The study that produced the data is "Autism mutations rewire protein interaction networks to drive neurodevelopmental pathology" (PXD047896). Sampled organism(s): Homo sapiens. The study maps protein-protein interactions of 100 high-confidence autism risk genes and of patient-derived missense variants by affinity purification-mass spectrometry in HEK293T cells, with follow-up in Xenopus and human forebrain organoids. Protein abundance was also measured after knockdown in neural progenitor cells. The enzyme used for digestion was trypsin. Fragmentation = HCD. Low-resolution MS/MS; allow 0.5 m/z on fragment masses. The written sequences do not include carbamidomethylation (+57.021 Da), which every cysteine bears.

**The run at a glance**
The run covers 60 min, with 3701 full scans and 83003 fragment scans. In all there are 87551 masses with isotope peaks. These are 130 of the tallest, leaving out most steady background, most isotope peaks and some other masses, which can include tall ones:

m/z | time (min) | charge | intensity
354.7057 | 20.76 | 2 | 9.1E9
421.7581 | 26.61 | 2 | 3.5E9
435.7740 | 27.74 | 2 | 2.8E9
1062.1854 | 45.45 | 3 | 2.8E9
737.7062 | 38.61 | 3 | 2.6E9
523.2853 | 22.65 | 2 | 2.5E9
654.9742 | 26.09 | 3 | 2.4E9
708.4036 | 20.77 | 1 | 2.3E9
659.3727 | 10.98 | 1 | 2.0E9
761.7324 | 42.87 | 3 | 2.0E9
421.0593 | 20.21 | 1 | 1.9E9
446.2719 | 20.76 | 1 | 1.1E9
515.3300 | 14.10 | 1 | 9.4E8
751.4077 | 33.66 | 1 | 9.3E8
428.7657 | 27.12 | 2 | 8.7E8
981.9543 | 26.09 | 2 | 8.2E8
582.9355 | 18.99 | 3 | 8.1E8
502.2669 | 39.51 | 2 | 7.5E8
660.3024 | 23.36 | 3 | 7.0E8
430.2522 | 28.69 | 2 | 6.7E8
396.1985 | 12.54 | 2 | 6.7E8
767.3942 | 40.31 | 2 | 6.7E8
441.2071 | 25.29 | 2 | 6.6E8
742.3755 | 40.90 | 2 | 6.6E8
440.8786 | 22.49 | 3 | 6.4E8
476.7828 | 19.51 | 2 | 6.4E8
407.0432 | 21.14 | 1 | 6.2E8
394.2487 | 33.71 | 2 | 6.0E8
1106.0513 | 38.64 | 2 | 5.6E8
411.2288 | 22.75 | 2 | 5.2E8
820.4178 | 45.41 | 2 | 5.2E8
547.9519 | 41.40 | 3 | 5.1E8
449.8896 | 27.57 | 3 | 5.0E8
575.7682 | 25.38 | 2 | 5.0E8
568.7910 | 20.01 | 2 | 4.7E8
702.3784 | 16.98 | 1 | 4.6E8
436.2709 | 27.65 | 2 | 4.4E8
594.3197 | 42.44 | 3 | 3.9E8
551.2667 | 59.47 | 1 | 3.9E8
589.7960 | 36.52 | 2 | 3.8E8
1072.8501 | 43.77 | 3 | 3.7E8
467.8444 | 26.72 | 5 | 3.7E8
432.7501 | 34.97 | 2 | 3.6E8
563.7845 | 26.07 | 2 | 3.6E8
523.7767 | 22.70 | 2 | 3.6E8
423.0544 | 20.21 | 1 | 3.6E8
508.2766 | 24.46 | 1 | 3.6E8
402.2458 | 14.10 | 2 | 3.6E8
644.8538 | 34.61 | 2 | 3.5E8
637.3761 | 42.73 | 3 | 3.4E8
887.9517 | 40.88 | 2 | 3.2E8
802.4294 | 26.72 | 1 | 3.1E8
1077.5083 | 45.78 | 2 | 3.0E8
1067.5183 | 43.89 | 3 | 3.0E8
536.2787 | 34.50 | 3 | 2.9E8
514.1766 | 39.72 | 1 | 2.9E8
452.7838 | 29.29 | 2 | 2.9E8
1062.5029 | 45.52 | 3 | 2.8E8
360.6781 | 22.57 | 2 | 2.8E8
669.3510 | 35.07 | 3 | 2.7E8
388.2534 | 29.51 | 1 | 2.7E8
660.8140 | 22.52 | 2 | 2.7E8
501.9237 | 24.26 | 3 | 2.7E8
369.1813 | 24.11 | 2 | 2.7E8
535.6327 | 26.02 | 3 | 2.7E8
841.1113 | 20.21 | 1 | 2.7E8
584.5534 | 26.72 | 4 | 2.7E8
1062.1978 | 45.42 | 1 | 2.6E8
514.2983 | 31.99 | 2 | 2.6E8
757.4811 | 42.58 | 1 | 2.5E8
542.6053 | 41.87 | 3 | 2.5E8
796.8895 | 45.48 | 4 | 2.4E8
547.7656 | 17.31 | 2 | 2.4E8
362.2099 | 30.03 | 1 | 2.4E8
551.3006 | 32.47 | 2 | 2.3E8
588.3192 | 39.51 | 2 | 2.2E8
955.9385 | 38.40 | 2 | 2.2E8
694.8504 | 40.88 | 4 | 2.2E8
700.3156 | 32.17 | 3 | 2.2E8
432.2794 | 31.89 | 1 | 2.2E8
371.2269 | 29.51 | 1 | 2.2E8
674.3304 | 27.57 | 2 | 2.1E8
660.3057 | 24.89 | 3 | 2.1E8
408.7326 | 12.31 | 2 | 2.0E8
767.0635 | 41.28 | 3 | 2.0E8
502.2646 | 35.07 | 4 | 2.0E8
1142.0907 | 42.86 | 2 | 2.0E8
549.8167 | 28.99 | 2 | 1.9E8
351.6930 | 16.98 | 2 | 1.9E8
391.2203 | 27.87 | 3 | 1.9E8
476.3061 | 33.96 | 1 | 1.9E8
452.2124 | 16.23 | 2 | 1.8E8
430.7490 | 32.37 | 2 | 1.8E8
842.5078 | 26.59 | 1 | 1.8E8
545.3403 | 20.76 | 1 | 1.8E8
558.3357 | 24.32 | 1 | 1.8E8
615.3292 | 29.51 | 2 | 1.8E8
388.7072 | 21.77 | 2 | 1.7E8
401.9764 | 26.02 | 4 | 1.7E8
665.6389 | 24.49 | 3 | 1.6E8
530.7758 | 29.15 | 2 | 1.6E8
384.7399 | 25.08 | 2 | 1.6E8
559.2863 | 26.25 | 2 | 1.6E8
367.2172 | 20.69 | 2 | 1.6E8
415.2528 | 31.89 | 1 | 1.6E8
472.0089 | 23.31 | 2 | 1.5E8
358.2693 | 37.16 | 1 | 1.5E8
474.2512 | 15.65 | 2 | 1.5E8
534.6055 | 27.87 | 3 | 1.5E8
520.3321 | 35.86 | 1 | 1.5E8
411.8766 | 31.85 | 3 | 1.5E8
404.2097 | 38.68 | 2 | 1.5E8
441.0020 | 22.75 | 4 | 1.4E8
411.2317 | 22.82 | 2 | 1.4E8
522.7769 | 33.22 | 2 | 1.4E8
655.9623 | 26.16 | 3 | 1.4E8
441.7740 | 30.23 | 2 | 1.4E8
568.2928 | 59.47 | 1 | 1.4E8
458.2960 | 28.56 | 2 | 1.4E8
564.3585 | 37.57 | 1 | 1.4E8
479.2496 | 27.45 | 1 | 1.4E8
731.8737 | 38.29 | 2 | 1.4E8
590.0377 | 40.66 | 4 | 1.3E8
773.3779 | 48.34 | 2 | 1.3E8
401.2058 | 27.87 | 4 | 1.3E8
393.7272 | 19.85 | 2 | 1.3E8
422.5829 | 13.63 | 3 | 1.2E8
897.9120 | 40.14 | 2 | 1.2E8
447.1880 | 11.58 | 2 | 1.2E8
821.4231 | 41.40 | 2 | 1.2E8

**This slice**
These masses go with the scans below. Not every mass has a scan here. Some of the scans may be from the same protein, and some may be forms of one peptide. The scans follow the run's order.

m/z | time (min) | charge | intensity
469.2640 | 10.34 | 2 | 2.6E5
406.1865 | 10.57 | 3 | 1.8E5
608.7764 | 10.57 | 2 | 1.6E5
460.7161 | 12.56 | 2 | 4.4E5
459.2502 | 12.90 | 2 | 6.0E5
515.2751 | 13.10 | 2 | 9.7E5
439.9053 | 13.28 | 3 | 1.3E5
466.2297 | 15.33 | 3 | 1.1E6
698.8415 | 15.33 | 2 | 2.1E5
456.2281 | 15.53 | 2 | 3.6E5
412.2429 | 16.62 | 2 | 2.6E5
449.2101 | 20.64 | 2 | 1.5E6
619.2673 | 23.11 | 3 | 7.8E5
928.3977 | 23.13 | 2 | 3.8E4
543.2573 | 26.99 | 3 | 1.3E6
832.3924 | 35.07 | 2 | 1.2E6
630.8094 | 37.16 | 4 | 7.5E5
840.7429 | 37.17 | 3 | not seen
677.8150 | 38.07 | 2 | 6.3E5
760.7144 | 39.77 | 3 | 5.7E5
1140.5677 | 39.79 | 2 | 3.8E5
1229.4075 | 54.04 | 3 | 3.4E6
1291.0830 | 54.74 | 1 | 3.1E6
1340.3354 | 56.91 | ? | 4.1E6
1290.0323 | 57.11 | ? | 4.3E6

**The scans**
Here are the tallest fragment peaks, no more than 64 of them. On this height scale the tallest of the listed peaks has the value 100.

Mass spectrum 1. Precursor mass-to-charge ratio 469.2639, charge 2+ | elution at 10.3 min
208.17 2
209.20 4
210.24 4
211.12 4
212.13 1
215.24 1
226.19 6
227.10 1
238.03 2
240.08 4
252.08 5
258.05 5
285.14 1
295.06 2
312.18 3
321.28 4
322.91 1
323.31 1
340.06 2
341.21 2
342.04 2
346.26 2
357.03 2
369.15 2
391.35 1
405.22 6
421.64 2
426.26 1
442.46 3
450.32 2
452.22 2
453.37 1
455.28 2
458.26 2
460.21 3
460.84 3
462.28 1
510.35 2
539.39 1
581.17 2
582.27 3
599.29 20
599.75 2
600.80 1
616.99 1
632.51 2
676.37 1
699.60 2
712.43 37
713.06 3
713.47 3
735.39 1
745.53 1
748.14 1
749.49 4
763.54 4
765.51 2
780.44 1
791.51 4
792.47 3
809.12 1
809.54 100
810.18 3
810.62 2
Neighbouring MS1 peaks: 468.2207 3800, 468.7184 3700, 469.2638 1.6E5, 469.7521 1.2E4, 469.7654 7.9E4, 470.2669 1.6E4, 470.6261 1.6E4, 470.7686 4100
Fragment ions:
208.17 b(2)-H2O
209.20 b(2)-NH3
226.19 b(2)
312.18 y(2)
321.28 b(3)-H2O
369.15 y(3)
405.22 y(7)++
450.32 b(4)-H2O
582.27 y(5)-NH3
599.29 y(5)
712.43 y(6)
763.54 b(7)
791.51 y(7)-H2O
809.54 y(7)
Peptide: KPLETGHR (very high, 99%)
From: Ubiquitin carboxyl-terminal hydrolase 54 (USP54, Q70EL1)

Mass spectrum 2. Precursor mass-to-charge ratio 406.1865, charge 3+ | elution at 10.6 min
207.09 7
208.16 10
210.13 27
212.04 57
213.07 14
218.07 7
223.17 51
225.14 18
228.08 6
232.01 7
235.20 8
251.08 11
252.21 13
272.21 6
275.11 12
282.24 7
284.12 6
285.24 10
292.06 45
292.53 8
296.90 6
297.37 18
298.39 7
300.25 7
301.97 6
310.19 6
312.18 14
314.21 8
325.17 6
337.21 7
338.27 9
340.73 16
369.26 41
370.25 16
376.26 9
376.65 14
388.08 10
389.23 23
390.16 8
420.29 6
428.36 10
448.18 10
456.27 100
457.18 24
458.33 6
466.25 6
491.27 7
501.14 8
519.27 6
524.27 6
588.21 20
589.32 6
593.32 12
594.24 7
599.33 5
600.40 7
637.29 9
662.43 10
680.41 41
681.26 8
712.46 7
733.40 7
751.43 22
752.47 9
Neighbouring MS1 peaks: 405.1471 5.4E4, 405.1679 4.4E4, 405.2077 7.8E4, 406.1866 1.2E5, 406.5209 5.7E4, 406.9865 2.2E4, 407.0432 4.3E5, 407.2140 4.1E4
Fragment ions:
275.11 a(3)
285.24 b(3)-H2O
297.37 y(5)++
312.18 y(2)
340.73 y(6)++
369.26 y(3)
376.26 y(7)++
448.18 b(4)-H2O
456.27 y(4)
457.18 y(4) M+1
466.25 b(4)
501.14 y(9)++
519.27 b(5)-H2O
593.32 y(5)
680.41 y(6)
681.26 y(6) M+1
751.43 y(7)
752.47 y(7) M+1
Peptide: QSSYASHSGHR (very high, 99%)
From: Ubiquitin carboxyl-terminal hydrolase 54 (USP54, Q70EL1)

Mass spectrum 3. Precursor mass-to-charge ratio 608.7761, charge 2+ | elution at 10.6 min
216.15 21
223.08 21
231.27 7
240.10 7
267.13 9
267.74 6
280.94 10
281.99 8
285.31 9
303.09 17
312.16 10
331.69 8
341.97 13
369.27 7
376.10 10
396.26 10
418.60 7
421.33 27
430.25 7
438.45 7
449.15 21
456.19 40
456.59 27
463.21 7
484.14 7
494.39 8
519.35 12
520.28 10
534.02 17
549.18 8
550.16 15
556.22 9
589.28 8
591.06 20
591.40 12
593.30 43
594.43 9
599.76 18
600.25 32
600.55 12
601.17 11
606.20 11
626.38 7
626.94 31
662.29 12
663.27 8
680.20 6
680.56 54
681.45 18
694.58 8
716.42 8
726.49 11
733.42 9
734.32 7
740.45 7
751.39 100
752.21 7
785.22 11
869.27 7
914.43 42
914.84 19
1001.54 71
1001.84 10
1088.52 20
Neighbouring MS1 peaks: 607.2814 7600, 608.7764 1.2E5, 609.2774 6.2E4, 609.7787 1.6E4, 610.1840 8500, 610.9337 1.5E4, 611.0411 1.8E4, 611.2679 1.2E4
The same neutral mass as scan 2, at another charge and at about the same time. Shared peaks include scan 2's y(2), y(3), y(4), y(5), y(6) and y(7).
Fragment ions:
216.15 b(2)
303.09 b(3)
312.16 y(2)
331.69 y(6)-H2O++
369.27 y(3)
449.15 b(4)-NH3
456.19 y(4)
519.35 b(5)-H2O
593.30 y(5)
594.43 y(5) M+1
600.25 p-H2O++
606.20 b(6)-H2O
680.56 y(6)
681.45 y(6) M+1
733.42 y(7)-H2O
751.39 y(7)
752.21 y(7) M+1
914.43 y(8)
1001.54 y(9)
1088.52 y(10)
Peptide: QSSYASHSGHR (very high, 99%)
From: Ubiquitin carboxyl-terminal hydrolase 54 (USP54, Q70EL1)

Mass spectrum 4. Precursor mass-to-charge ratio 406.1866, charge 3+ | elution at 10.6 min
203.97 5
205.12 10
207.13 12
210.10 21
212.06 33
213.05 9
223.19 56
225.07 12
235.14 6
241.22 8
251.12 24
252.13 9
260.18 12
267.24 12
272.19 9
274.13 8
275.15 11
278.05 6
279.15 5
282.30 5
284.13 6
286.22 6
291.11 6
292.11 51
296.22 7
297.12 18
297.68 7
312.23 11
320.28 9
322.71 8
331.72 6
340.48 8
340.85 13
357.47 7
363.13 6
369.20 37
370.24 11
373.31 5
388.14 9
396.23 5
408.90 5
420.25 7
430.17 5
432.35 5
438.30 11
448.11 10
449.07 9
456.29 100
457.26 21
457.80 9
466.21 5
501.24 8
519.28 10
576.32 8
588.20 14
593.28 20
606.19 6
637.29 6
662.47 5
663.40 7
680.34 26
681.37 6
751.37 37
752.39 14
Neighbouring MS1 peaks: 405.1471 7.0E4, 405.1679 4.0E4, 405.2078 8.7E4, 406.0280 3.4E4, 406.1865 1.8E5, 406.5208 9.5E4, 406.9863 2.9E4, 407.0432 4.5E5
The same precursor as scan 2 and at about the same time. The peaks in common include that scan's y(3), y(4), y(5), y(5)++, y(6), y(6)++, y(7) and y(9)++.
Fragment ions:
260.18 b(5)-H2O++
275.15 a(3)
297.12 y(5)++
312.23 y(2)
340.85 y(6)++
369.20 y(3)
370.24 y(3) M+1
456.29 y(4)
457.26 y(4) M+1
457.80 y(8)++
466.21 b(4)
501.24 y(9)++
519.28 b(5)-H2O
576.32 y(5)-NH3
593.28 y(5)
680.34 y(6)
681.37 y(6) M+1
751.37 y(7)
752.39 y(7) M+1
Peptide: QSSYASHSGHR (very high, 99%)
From: Ubiquitin carboxyl-terminal hydrolase 54 (USP54, Q70EL1)

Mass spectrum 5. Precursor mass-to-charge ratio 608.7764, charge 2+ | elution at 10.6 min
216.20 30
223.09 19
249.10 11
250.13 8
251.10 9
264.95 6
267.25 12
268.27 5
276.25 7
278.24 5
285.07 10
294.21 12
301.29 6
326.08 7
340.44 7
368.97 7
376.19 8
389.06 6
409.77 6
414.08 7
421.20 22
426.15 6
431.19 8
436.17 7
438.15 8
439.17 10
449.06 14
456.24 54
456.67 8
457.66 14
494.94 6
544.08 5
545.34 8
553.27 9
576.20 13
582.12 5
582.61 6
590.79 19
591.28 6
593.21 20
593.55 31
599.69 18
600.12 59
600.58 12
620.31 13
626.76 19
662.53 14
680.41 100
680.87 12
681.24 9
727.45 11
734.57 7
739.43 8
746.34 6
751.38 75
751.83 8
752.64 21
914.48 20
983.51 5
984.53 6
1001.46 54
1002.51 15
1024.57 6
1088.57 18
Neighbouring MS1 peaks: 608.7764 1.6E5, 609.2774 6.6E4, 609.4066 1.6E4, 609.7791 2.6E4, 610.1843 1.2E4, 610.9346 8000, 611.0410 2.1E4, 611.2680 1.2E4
The same neutral mass as scan 4, in a different charge state and at about the same time. Recurring here: that scan's y(4), y(5), y(6) and y(7).
Fragment ions:
216.20 b(2)
294.21 y(2)-H2O
376.19 y(7)++
439.17 y(4)-NH3
456.24 y(4)
593.55 y(5)
600.12 p-H2O++
680.41 y(6)
751.38 y(7)
914.48 y(8)
983.51 y(9)-H2O
984.53 y(9)-NH3
1001.46 y(9)
1002.51 y(9) M+1
1024.57 b(10)-H2O
1088.57 y(10)
Peptide: QSSYASHSGHR (very high, 99%)
From: Ubiquitin carboxyl-terminal hydrolase 54 (USP54, Q70EL1)

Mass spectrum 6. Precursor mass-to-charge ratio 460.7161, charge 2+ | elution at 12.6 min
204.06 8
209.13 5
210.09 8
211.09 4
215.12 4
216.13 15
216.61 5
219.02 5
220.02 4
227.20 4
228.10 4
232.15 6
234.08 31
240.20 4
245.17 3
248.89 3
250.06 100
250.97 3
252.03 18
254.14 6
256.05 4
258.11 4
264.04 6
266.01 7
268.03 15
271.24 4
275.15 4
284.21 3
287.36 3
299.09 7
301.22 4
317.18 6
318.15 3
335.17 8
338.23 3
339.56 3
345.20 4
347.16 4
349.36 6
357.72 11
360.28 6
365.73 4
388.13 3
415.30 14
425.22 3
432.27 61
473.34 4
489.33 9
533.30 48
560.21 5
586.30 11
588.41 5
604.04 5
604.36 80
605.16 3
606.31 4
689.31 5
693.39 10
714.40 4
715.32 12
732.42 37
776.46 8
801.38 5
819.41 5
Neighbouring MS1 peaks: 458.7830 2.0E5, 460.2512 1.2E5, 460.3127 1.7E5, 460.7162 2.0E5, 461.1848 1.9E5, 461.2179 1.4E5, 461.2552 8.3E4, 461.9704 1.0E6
Fragment ions:
335.17 y(2)
357.72 y(6)-H2O++
360.28 a(4)
415.30 y(3)-NH3
432.27 y(3)
489.33 b(5)
533.30 y(4)
586.30 b(6)
604.36 y(5)
605.16 y(5) M+1
714.40 y(6)-H2O
715.32 y(6)-NH3
732.42 y(6)
819.41 y(7)
Peptide: TSQATPCR (very high, 99%)
From: Ubiquitin carboxyl-terminal hydrolase 54 (USP54, Q70EL1)

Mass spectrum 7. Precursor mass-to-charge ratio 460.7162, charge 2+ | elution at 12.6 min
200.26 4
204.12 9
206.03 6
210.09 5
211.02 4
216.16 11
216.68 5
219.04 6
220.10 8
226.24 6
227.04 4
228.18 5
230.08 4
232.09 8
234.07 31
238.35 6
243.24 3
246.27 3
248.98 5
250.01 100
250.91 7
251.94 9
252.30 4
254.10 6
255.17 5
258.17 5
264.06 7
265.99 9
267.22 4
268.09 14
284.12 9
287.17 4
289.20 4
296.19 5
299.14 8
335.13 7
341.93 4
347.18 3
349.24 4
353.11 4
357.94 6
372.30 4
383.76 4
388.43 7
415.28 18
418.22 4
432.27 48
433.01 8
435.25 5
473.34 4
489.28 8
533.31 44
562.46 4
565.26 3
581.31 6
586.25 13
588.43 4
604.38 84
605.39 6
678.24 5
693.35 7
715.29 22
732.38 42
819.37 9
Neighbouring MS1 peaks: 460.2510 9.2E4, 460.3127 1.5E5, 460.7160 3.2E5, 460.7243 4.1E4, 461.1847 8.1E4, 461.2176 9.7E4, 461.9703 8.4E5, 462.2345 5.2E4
The same precursor as scan 6 and at about the same time. The peaks in common include scan 6's b(5), b(6), y(2), y(3), y(4), y(5), y(6) and y(7).
Fragment ions:
289.20 a(3)
299.14 b(3)-H2O
335.13 y(2)
415.28 y(3)-NH3
432.27 y(3)
489.28 b(5)
533.31 y(4)
586.25 b(6)
604.38 y(5)
605.39 y(5) M+1
715.29 y(6)-NH3
732.38 y(6)
819.37 y(7)
Peptide: TSQATPCR (very high, 99%)
From: Ubiquitin carboxyl-terminal hydrolase 54 (USP54, Q70EL1)

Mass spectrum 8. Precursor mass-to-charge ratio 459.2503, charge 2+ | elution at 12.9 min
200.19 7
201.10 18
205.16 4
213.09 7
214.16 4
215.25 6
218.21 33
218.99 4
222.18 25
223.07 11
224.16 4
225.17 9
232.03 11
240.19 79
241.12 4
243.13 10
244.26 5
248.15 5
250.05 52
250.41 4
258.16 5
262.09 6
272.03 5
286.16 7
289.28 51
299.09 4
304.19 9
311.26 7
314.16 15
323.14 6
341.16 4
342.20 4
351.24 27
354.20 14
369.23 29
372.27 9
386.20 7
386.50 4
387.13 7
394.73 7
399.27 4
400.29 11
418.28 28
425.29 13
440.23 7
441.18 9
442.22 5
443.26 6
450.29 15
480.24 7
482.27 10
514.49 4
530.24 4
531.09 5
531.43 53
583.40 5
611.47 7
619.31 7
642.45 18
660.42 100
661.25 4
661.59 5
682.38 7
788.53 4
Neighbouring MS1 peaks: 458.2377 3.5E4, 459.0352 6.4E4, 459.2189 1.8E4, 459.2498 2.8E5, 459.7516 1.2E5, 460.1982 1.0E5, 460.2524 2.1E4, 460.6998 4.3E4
Fragment ions:
200.19 y(2)-H2O
218.21 y(2)
240.19 b(2)-H2O
258.16 b(2)
289.28 y(3)
369.23 b(3)-H2O
400.29 y(4)-H2O
418.28 y(4)
450.29 p-H2O++
482.27 b(4)-H2O
531.43 y(5)
642.45 y(6)-H2O
660.42 y(6)
661.25 y(6) M+1
682.38 b(6)-H2O
788.53 y(7)
Peptide: EKELEAAK (very high, 99%)
From: Ubiquitin carboxyl-terminal hydrolase 54 (USP54, Q70EL1)

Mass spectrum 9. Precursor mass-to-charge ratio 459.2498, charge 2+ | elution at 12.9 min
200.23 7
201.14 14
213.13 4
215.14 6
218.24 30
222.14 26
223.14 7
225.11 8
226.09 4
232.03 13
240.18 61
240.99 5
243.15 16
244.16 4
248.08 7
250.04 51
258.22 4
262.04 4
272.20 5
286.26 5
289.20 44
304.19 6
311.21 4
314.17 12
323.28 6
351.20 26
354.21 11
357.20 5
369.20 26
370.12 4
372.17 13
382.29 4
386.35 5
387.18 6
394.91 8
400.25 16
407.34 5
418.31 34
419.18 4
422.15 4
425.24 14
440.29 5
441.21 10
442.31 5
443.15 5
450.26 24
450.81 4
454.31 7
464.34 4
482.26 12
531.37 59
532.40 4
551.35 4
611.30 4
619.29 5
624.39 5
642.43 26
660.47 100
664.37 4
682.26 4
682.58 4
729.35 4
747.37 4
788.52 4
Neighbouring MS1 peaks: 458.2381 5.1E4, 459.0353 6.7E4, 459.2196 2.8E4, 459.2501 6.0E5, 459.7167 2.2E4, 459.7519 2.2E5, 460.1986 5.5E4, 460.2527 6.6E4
Same precursor as scan 8 and at about the same time. Shared peaks include scan 8's b(2), y(2), y(3), y(4), y(5), y(6) and y(7).
Fragment ions:
200.23 y(2)-H2O
201.14 y(2)-NH3
218.24 y(2)
240.18 b(2)-H2O
258.22 b(2)
272.20 y(3)-NH3
289.20 y(3)
369.20 b(3)-H2O
370.12 b(3)-H2O M+1
387.18 b(3)
394.91 y(7)++
400.25 y(4)-H2O
418.31 y(4)
419.18 y(4) M+1
450.26 p-H2O++
482.26 b(4)-H2O
531.37 y(5)
532.40 y(5) M+1
611.30 b(5)-H2O
642.43 y(6)-H2O
660.47 y(6)
788.52 y(7)
Peptide: EKELEAAK (very high, 99%)
From: Ubiquitin carboxyl-terminal hydrolase 54 (USP54, Q70EL1)

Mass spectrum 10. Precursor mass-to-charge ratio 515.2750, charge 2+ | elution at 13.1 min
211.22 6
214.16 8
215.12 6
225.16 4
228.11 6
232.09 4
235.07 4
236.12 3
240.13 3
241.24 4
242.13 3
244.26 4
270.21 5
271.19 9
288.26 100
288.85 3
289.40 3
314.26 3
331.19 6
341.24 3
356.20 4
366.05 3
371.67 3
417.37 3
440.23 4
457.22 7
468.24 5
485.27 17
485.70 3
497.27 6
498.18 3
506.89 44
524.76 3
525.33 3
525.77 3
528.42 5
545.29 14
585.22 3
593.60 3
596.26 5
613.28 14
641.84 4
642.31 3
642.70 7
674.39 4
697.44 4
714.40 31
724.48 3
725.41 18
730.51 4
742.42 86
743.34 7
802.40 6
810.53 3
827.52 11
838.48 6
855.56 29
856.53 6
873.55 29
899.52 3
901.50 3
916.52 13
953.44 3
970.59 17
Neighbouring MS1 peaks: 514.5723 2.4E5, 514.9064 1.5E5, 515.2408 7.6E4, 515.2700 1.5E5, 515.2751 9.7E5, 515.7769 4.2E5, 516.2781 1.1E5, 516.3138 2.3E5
Fragment ions:
211.22 b(2)-NH3
228.11 b(2)
270.21 y(2)-H2O
271.19 y(2)-NH3
288.26 y(2)
356.20 b(3)
417.37 y(3)
468.24 b(4)-NH3
485.27 b(4)
545.29 y(4)
596.26 b(5)-NH3
613.28 b(5)
674.39 y(5)
714.40 a(6)
725.41 b(6)-NH3
742.42 b(6)
743.34 b(6) M+1
802.40 y(6)
827.52 a(7)
838.48 b(7)-NH3
855.56 b(7)
873.55 y(7)
Peptide: RAQEQELR (very high, 99%)
From: Ubiquitin carboxyl-terminal hydrolase 54 (USP54, Q70EL1)

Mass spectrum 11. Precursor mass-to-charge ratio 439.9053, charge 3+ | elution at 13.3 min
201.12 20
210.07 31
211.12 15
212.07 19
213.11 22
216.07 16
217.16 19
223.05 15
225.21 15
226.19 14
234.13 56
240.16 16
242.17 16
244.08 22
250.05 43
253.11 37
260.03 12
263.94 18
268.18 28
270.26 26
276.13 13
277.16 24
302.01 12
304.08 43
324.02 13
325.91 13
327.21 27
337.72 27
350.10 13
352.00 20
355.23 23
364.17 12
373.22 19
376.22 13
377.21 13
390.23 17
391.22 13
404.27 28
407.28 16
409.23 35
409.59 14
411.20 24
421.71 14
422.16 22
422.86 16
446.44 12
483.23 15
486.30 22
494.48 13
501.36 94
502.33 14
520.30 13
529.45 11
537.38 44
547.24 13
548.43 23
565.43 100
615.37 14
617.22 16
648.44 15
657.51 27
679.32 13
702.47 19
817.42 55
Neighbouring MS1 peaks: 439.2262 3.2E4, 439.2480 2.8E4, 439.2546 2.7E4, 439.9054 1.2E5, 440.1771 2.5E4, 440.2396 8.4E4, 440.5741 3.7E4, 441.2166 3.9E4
Fragment ions:
217.16 y(2)-NH3
234.13 y(2)
270.26 b(2)
352.00 b(6)++
377.21 y(7)++
390.23 b(3)-NH3
404.27 y(4)
407.28 b(3)
409.23 b(7)++
486.30 b(9)++
501.36 y(5)
502.33 y(5) M+1
537.38 a(5)
565.43 b(5)
702.47 b(6)
817.42 b(7)
Peptide: RLHSAHDPGLSK (very high, 99%)
From: Ubiquitin carboxyl-terminal hydrolase 54 (USP54, Q70EL1)

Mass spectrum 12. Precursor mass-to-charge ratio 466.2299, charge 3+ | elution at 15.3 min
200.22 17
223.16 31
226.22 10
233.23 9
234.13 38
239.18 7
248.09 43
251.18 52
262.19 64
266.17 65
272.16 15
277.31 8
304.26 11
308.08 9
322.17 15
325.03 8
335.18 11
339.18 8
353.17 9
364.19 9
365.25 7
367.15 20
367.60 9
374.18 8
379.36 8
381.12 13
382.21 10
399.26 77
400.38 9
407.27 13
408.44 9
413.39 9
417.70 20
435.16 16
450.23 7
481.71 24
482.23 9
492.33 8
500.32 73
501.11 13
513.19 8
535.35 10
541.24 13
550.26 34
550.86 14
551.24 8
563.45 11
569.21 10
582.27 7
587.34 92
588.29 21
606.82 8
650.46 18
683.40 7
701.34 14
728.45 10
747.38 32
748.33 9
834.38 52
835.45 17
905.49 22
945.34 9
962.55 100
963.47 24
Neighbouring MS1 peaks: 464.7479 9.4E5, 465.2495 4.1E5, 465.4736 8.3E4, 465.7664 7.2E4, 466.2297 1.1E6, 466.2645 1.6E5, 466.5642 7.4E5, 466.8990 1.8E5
Fragment ions:
200.22 y(3)++
262.19 y(2)
374.18 y(6)++
399.26 y(3)
400.38 y(3) M+1
417.70 y(7)++
481.71 y(9)++
492.33 b(5)
500.32 y(4)
550.26 y(10)++
563.45 b(6)
587.34 y(5)
588.29 y(5) M+1
606.82 y(11)++
650.46 b(7)
747.38 y(6)
748.33 y(6) M+1
834.38 y(7)
835.45 y(7) M+1
905.49 y(8)
962.55 y(9)
963.47 y(9) M+1
Peptide: LALHGASCSTHSR (very high, 99%)
From: Ubiquitin carboxyl-terminal hydrolase 54 (USP54, Q70EL1)

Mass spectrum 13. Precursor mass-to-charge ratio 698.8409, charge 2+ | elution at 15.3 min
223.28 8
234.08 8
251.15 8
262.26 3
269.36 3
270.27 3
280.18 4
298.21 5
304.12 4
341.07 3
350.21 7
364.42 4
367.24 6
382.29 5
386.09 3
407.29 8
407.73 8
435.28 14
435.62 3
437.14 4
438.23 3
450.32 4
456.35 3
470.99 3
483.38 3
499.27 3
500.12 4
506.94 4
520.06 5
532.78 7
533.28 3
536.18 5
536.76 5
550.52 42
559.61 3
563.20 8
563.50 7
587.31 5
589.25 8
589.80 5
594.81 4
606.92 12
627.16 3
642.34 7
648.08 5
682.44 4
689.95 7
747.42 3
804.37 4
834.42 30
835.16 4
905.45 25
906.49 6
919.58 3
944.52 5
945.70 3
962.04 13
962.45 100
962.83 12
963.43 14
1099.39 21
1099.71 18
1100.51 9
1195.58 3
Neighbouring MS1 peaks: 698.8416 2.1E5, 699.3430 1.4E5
Same neutral mass as scan 12, at another charge and at about the same time. Shared peaks include that scan's y(2), y(5), y(6), y(7), y(8), y(9), y(10)++ and y(11)++.
Fragment ions:
262.26 y(2)
280.18 b(3)-H2O
298.21 b(3)
382.29 y(3)-NH3
407.29 a(4)
435.28 b(4)
483.38 y(4)-NH3
550.52 y(10)++
563.50 b(6)
587.31 y(5)
606.92 y(11)++
747.42 y(6)
834.42 y(7)
905.45 y(8)
906.49 y(8) M+1
944.52 y(9)-H2O
945.70 y(9)-H2O M+1
962.45 y(9)
1099.39 y(10)
1195.58 y(11)-NH3
Peptide: LALHGASCSTHSR (very high, 99%)
From: Ubiquitin carboxyl-terminal hydrolase 54 (USP54, Q70EL1)

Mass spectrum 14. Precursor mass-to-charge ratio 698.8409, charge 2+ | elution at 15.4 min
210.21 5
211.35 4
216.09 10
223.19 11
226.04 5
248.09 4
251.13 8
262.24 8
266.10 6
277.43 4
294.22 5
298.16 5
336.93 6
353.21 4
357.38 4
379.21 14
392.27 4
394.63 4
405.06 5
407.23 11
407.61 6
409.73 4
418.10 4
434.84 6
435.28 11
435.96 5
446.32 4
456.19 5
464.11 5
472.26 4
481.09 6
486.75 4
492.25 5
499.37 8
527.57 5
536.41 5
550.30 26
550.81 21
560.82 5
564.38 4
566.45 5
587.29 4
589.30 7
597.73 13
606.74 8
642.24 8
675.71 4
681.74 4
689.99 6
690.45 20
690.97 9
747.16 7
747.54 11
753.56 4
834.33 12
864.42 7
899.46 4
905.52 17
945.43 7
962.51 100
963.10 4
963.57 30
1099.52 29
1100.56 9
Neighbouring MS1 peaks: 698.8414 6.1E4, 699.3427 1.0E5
The same precursor as scan 13 and at about the same time. The peaks in common include that scan's y(5), y(6), y(7), y(8), y(9), y(10), y(10)++ and y(11)++.
Fragment ions:
262.24 y(2)
298.16 b(3)
407.23 a(4)
435.28 b(4)
492.25 b(5)
550.30 y(10)++
587.29 y(5)
606.74 y(11)++
642.24 y(12)++
747.54 y(6)
834.33 y(7)
905.52 y(8)
945.43 y(9)-NH3
962.51 y(9)
1099.52 y(10)
1100.56 y(10) M+1
Peptide: LALHGASCSTHSR (very high, 99%)
From: Ubiquitin carboxyl-terminal hydrolase 54 (USP54, Q70EL1)

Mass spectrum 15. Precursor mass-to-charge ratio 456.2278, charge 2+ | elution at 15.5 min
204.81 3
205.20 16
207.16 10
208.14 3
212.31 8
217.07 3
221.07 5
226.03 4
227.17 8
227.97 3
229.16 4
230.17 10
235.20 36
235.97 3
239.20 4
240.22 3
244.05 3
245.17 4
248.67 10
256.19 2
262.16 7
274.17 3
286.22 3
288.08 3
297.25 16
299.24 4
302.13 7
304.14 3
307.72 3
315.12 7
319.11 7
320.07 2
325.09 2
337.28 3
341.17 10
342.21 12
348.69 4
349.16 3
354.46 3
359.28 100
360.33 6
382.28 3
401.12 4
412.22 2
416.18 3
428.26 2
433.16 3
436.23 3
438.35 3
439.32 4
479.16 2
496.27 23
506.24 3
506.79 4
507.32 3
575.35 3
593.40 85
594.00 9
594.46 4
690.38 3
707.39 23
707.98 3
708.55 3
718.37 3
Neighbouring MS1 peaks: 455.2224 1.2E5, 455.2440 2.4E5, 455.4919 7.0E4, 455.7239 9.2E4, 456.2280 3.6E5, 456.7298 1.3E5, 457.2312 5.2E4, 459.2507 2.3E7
Fragment ions:
205.20 b(2)
248.67 y(4)++
262.16 y(2)
297.25 y(5)++
302.13 b(3)-NH3
319.11 b(3)
341.17 y(3)-H2O
342.21 y(3)-NH3
359.28 y(3)
360.33 y(3) M+1
416.18 b(4)
496.27 y(4)
575.35 y(5)-H2O
593.40 y(5)
707.39 y(6)
Peptide: GFNPHPSR (very high, 99%)
From: Ubiquitin carboxyl-terminal hydrolase 54 (USP54, Q70EL1)

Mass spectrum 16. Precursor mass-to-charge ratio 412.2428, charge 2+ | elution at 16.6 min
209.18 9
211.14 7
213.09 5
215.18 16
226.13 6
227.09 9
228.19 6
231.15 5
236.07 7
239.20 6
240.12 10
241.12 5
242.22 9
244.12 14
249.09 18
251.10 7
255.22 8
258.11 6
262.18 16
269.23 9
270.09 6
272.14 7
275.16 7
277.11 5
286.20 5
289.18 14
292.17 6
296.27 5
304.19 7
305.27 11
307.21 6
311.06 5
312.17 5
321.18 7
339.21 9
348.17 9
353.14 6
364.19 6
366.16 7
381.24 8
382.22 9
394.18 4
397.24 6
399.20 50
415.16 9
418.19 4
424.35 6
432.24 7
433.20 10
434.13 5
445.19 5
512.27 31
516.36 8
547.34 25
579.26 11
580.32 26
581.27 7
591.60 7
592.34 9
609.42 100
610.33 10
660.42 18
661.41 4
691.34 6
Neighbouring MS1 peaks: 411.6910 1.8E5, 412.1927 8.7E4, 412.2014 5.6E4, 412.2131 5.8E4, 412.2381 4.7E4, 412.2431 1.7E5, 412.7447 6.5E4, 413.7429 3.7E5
Fragment ions:
215.18 b(2)
262.18 y(2)
305.27 y(5)++
312.17 b(3)
381.24 y(3)-H2O
382.22 y(3)-NH3
399.20 y(3)
512.27 y(4)
592.34 y(5)-NH3
609.42 y(5)
610.33 y(5) M+1
Peptide: TLPLHSR (high, 90%)
From: Ubiquitin carboxyl-terminal hydrolase 54 (USP54, Q70EL1)

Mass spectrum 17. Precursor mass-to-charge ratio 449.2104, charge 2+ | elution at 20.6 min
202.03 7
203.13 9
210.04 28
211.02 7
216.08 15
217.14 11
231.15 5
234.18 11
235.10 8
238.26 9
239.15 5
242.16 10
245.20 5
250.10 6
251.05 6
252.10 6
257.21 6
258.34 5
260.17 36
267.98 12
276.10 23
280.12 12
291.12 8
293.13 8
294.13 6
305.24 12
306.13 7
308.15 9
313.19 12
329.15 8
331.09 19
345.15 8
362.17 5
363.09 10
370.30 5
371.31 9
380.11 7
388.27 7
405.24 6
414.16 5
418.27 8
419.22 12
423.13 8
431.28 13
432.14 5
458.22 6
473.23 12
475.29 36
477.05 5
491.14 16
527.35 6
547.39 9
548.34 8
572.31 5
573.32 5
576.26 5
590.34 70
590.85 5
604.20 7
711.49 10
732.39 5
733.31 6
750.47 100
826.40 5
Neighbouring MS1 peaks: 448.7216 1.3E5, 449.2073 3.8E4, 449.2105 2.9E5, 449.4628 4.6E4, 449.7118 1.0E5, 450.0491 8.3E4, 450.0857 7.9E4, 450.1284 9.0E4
Fragment ions:
238.26 y(4)++
242.16 y(2)-H2O
260.17 y(2)
280.12 a(2)
308.15 b(2)
370.30 y(3)-H2O
371.31 y(3)-NH3
388.27 y(3)
405.24 b(3)-H2O
423.13 b(3)
475.29 y(4)
572.31 y(5)-H2O
590.34 y(5)
732.39 y(6)-H2O
750.47 y(6)
Peptide: FCDSQLK (very high, 98%)
From: Ubiquitin carboxyl-terminal hydrolase 54 (USP54, Q70EL1)

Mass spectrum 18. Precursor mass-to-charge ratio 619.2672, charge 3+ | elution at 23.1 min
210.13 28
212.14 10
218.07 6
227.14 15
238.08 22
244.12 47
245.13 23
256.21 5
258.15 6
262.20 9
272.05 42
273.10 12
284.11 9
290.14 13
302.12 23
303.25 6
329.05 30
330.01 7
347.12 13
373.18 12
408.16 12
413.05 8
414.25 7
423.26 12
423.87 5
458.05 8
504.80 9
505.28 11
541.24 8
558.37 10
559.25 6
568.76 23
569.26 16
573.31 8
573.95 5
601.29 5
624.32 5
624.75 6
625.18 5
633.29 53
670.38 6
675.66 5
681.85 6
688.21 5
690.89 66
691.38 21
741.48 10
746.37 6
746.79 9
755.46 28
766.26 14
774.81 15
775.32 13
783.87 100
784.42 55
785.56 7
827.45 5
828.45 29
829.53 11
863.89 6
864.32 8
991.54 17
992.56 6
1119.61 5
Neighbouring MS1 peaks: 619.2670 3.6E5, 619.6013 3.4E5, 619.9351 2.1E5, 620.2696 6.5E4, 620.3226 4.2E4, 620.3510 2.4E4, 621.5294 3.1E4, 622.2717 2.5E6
Fragment ions:
262.20 a(2)
272.05 b(2)-H2O
290.14 b(2)
329.05 b(3)-H2O
347.12 b(3)
423.26 y(7)++
458.05 b(4)-H2O
504.80 y(8)++
558.37 y(4)
568.76 y(9)++
573.31 b(5)-H2O
624.32 y(10)-H2O++
633.29 y(10)++
670.38 y(5)-NH3
681.85 y(11)-H2O++
690.89 y(11)++
741.48 y(6)-NH3
746.37 y(12)-H2O++
755.46 y(12)++
783.87 y(13)++
827.45 y(7)-H2O
828.45 y(7)-NH3
829.53 y(7)-NH3 M+1
863.89 y(14)++
991.54 y(8)-NH3
992.56 y(8)-NH3 M+1
1119.61 y(9)-NH3
Peptide: ECGEDEQYSAENLRR (very high, 99%)
From: Ubiquitin carboxyl-terminal hydrolase 54 (USP54, Q70EL1)

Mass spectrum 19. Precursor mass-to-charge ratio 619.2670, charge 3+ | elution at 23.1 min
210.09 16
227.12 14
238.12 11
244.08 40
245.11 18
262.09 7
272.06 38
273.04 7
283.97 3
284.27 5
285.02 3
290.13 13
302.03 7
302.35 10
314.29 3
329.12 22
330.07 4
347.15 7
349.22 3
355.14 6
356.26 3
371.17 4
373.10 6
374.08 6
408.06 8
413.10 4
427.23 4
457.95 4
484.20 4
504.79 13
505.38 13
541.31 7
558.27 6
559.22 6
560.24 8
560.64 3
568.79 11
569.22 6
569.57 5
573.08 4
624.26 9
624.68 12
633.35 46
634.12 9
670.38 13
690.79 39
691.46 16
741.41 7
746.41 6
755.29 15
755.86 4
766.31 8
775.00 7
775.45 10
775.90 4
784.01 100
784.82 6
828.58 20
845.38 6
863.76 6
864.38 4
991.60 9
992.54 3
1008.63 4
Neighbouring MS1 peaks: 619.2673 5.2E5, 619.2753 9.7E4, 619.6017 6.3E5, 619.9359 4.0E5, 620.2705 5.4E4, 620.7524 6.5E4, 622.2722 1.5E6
The same precursor as scan 18 and at about the same time. Recurring here: scan 18's b(3), y(4), y(8)++, y(9)++, y(10)++, y(11)++, y(12)++ and y(13)++.
Fragment ions:
262.09 a(2)
272.06 b(2)-H2O
290.13 b(2)
329.12 b(3)-H2O
347.15 b(3)
427.23 y(3)-NH3
504.79 y(8)++
558.27 y(4)
568.79 y(9)++
633.35 y(10)++
670.38 y(5)-NH3
690.79 y(11)++
741.41 y(6)-NH3
755.29 y(12)++
784.01 y(13)++
845.38 y(7)
1008.63 y(8)
Peptide: ECGEDEQYSAENLRR (very high, 99%)
From: Ubiquitin carboxyl-terminal hydrolase 54 (USP54, Q70EL1)

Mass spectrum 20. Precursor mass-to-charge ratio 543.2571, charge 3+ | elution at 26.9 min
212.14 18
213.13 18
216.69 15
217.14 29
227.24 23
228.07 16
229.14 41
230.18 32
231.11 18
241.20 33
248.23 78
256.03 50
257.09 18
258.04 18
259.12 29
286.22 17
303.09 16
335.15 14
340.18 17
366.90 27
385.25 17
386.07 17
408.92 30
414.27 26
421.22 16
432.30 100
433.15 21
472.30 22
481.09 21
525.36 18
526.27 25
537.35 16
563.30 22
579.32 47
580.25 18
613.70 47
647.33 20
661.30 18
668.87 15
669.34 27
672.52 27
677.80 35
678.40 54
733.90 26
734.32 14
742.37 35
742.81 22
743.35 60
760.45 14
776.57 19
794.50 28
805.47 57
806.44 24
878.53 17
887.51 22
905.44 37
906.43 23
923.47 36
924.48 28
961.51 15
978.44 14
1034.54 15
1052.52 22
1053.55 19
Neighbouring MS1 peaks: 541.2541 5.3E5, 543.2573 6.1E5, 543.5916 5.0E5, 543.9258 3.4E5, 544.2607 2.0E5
Fragment ions:
216.69 y(4)++
248.23 y(2)
335.15 y(3)
385.25 b(4)-H2O
414.27 y(4)-H2O
432.30 y(4)
433.15 y(4) M+1
525.36 b(9)++
537.35 p-H2O+++
579.32 y(5)
580.25 y(5) M+1
613.70 y(10)++
647.33 b(11)++
677.80 y(11)++
742.37 y(12)++
805.47 y(7)
806.44 y(7) M+1
961.51 y(8)
Peptide: GSEETYRPEFPSTK (very high, 99%)
From: Ubiquitin carboxyl-terminal hydrolase 54 (USP54, Q70EL1)

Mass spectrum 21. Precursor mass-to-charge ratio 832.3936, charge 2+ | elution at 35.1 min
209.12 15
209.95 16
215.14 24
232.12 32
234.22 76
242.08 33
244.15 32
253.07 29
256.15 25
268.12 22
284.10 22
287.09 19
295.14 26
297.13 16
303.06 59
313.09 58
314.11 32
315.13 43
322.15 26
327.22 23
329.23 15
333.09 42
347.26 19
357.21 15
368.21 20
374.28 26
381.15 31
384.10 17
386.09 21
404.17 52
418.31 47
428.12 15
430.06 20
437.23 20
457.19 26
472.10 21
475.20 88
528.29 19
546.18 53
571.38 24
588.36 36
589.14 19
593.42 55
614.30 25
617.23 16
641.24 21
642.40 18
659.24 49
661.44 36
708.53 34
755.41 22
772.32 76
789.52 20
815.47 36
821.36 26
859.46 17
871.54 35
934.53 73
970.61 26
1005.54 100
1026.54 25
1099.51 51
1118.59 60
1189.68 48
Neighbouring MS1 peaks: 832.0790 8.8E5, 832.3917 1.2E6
Fragment ions:
234.22 y(2)
315.13 b(3)-H2O
329.23 y(3)-H2O
333.09 b(3)
347.26 y(3)
386.09 b(4)-H2O
404.17 b(4)
418.31 y(4)
457.19 b(5)-H2O
475.20 b(5)
528.29 b(6)-H2O
546.18 b(6)
641.24 b(7)-H2O
659.24 b(7)
661.44 y(6)
821.36 y(7)
934.53 y(8)
1005.54 y(9)
1099.51 b(11)-H2O
1118.59 y(10)
1189.68 y(11)
Peptide: GDCAAALALCNEAISK (very high, 99%)
From: Ubiquitin carboxyl-terminal hydrolase 54 (USP54, Q70EL1)

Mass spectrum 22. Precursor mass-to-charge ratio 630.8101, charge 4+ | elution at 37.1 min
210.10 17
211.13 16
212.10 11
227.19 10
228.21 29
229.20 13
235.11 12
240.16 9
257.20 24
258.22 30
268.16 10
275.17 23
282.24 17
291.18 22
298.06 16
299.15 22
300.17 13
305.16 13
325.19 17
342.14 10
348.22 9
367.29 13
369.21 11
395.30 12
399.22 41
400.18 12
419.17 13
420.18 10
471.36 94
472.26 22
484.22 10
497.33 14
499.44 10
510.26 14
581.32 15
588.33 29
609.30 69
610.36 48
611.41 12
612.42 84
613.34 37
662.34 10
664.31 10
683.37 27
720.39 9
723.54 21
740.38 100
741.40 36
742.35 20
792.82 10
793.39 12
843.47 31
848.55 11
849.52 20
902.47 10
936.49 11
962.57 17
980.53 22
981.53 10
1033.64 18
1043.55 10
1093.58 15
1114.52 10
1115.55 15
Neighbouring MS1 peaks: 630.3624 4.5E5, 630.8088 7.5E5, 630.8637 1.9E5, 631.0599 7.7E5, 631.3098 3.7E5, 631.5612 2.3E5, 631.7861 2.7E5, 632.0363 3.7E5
Fragment ions:
257.20 y(2)-H2O
258.22 y(2)-NH3
275.17 y(2)
305.16 b(5)++
399.22 b(3)
400.18 b(3) M+1
471.36 y(4)
472.26 y(4) M+1
581.32 a(5)
609.30 b(5)
683.37 y(6)
740.38 b(6)
741.40 b(6) M+1
843.47 y(7)
936.49 b(8)
980.53 y(8)
981.53 y(8) M+1
1093.58 y(9)
Peptide: TCHPIMPVASSFVLHCPDPVQK (very high, 99%)
From: Ubiquitin carboxyl-terminal hydrolase 54 (USP54, Q70EL1)

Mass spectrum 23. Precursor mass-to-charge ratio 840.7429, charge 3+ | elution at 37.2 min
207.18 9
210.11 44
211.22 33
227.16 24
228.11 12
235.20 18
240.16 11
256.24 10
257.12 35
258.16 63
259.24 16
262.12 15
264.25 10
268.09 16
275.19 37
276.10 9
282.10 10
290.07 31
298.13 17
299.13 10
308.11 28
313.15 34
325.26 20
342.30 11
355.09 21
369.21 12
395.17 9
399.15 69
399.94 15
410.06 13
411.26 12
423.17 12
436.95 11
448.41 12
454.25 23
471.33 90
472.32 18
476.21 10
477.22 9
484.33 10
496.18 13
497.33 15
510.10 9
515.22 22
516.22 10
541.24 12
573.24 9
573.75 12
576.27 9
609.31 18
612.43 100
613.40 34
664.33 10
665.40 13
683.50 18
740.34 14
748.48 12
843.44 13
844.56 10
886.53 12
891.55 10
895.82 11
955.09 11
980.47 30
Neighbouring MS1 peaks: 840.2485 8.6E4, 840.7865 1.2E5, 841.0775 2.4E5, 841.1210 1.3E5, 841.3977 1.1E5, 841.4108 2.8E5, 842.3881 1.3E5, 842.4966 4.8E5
Same neutral mass as scan 22, in a different charge state and at about the same time. Recurring here: that scan's b(3), b(5), b(6), y(2), y(4), y(6), y(7) and y(8).
Fragment ions:
257.12 y(2)-H2O
258.16 y(2)-NH3
262.12 b(2)
275.19 y(2)
399.15 b(3)
454.25 y(4)-NH3
471.33 y(4)
472.32 y(4) M+1
496.18 b(4)
609.31 b(5)
683.50 y(6)
740.34 b(6)
843.44 y(7)
980.47 y(8)
Peptide: TCHPIMPVASSFVLHCPDPVQK (very high, 99%)
From: Ubiquitin carboxyl-terminal hydrolase 54 (USP54, Q70EL1)

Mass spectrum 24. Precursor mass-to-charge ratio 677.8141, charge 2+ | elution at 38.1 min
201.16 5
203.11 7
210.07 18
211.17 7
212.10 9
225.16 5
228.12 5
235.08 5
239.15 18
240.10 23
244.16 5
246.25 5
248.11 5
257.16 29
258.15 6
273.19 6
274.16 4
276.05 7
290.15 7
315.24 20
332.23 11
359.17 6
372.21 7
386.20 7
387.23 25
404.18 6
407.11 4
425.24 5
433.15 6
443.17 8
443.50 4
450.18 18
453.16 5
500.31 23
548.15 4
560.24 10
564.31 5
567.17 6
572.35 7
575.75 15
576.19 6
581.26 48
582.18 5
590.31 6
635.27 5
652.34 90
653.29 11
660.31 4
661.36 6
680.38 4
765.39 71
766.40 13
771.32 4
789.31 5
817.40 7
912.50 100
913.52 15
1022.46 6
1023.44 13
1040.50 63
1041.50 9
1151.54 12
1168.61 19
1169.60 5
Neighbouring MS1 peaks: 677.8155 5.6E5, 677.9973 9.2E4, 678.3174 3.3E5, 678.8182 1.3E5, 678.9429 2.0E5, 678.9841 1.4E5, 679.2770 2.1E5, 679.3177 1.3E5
Fragment ions:
273.19 y(2)-NH3
290.15 y(2)
315.24 b(3)
425.24 b(4)-H2O
433.15 y(3)-NH3
443.17 b(4)
450.18 y(3)
564.31 y(4)-NH3
572.35 b(5)-H2O
581.26 y(4)
582.18 y(4) M+1
590.31 b(5)
635.27 y(5)-NH3
652.34 y(5)
653.29 y(5) M+1
765.39 y(6)
766.40 y(6) M+1
912.50 y(7)
913.52 y(7) M+1
1022.46 y(8)-H2O
1023.44 y(8)-NH3
1040.50 y(8)
1041.50 y(8) M+1
1151.54 y(9)-NH3
1168.61 y(9)
1169.60 y(9) M+1
Peptide: SVQQFLAMCDR (very high, 99%)
From: Ubiquitin carboxyl-terminal hydrolase 54 (USP54, Q70EL1)

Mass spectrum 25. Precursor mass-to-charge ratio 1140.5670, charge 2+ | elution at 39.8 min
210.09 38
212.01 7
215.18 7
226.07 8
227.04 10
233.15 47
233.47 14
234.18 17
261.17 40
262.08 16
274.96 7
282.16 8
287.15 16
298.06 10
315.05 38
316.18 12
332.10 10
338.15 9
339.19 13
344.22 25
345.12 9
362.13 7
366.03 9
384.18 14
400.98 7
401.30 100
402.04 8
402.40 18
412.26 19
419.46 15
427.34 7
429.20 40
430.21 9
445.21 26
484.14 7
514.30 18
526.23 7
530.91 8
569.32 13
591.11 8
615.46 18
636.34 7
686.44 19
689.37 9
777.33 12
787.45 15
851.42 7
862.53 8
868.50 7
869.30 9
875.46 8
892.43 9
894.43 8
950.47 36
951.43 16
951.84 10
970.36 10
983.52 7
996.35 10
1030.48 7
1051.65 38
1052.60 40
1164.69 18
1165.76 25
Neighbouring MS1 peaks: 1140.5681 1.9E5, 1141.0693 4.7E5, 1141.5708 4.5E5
Fragment ions:
233.15 a(2)
261.17 b(2)
287.15 y(2)-NH3
344.22 b(3)-H2O
362.13 b(3)
384.18 y(3)-NH3
401.30 y(3)
445.21 b(4)-H2O
514.30 y(4)
615.46 y(5)
686.44 y(6)
777.33 b(7)
787.45 y(7)
950.47 y(8)
951.43 y(8) M+1
1051.65 y(9)
1164.69 y(10)
Peptide: FLTTPGCNPQLTYTATLPER (very high, 99%)
From: Ubiquitin carboxyl-terminal hydrolase 54 (USP54, Q70EL1)

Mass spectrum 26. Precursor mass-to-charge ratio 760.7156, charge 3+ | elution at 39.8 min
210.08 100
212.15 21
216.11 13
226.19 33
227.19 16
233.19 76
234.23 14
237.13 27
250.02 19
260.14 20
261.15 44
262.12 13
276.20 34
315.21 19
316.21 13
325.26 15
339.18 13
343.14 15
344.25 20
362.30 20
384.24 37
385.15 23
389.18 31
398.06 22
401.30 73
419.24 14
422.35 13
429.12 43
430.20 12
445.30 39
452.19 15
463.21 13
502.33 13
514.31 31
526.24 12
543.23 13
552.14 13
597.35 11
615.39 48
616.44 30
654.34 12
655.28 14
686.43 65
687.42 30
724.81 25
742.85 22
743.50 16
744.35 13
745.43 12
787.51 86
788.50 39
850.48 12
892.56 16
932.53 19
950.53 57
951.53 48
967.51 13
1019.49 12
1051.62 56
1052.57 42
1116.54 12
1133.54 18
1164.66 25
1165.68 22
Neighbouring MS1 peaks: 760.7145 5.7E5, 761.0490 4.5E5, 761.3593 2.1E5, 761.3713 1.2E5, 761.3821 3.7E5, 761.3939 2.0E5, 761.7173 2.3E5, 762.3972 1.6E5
The same neutral mass as scan 25, at another charge and at about the same time. Shared peaks include that scan's y(3), y(4), y(5), y(6), y(7), y(8), y(9) and y(10).
Fragment ions:
233.19 a(2)
261.15 b(2)
344.25 b(3)-H2O
362.30 b(3)
384.24 y(3)-NH3
401.30 y(3)
445.30 b(4)-H2O
463.21 b(4)
514.31 y(4)
597.35 y(5)-H2O
615.39 y(5)
686.43 y(6)
687.42 y(6) M+1
787.51 y(7)
788.50 y(7) M+1
932.53 y(8)-H2O
950.53 y(8)
1051.62 y(9)
1052.57 y(9) M+1
1116.54 b(10)
1164.66 y(10)
1165.68 y(10) M+1
Peptide: FLTTPGCNPQLTYTATLPER (very high, 99%)
From: Ubiquitin carboxyl-terminal hydrolase 54 (USP54, Q70EL1)

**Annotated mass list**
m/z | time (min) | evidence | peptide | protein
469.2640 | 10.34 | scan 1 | KPLETGHR | USP54
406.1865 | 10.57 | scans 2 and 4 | QSSYASHSGHR | USP54
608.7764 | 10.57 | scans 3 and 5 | QSSYASHSGHR | USP54
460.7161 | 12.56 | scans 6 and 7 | TSQATPCR | USP54
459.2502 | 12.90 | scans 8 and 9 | EKELEAAK | USP54
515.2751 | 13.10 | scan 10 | RAQEQELR | USP54
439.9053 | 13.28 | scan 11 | RLHSAHDPGLSK | USP54
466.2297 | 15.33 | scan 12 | LALHGASCSTHSR | USP54
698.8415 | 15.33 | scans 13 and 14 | LALHGASCSTHSR | USP54
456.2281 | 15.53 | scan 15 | GFNPHPSR | USP54
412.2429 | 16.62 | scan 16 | TLPLHSR | USP54
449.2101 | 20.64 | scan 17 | FCDSQLK | USP54
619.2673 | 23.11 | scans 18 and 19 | ECGEDEQYSAENLRR | USP54
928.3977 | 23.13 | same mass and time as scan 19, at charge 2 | ECGEDEQYSAENLRR | USP54
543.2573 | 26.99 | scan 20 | GSEETYRPEFPSTK | USP54
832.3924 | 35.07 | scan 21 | GDCAAALALCNEAISK | USP54
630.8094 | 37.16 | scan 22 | TCHPIMPVASSFVLHCPDPVQK | USP54
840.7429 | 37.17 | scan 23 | TCHPIMPVASSFVLHCPDPVQK | USP54
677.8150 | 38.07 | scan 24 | SVQQFLAMCDR | USP54
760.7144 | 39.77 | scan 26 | FLTTPGCNPQLTYTATLPER | USP54
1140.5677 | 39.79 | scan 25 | FLTTPGCNPQLTYTATLPER | USP54
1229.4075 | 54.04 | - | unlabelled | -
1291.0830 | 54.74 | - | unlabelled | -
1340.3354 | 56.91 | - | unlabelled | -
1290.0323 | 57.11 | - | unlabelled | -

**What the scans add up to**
- Scans 1, 2, 3, 4, 5, 6, 7, 8, 9, 10, 11, 12, 13, 14, 15, 16, 17, 18, 19, 20, 21, 22, 23, 24, 25 and 26: 16 peptides of Ubiquitin carboxyl-terminal hydrolase 54 (USP54, Q70EL1). These scans cover residues 547-553, 751-758, 762-777, 814-829, 832-844, 1071-1092, 1113-1126, 1269-1275, 1359-1370, 1388-1395, 1400-1414, 1444-1451, 1503-1513, 1556-1575 and 1644-1654 of its 1684 residues.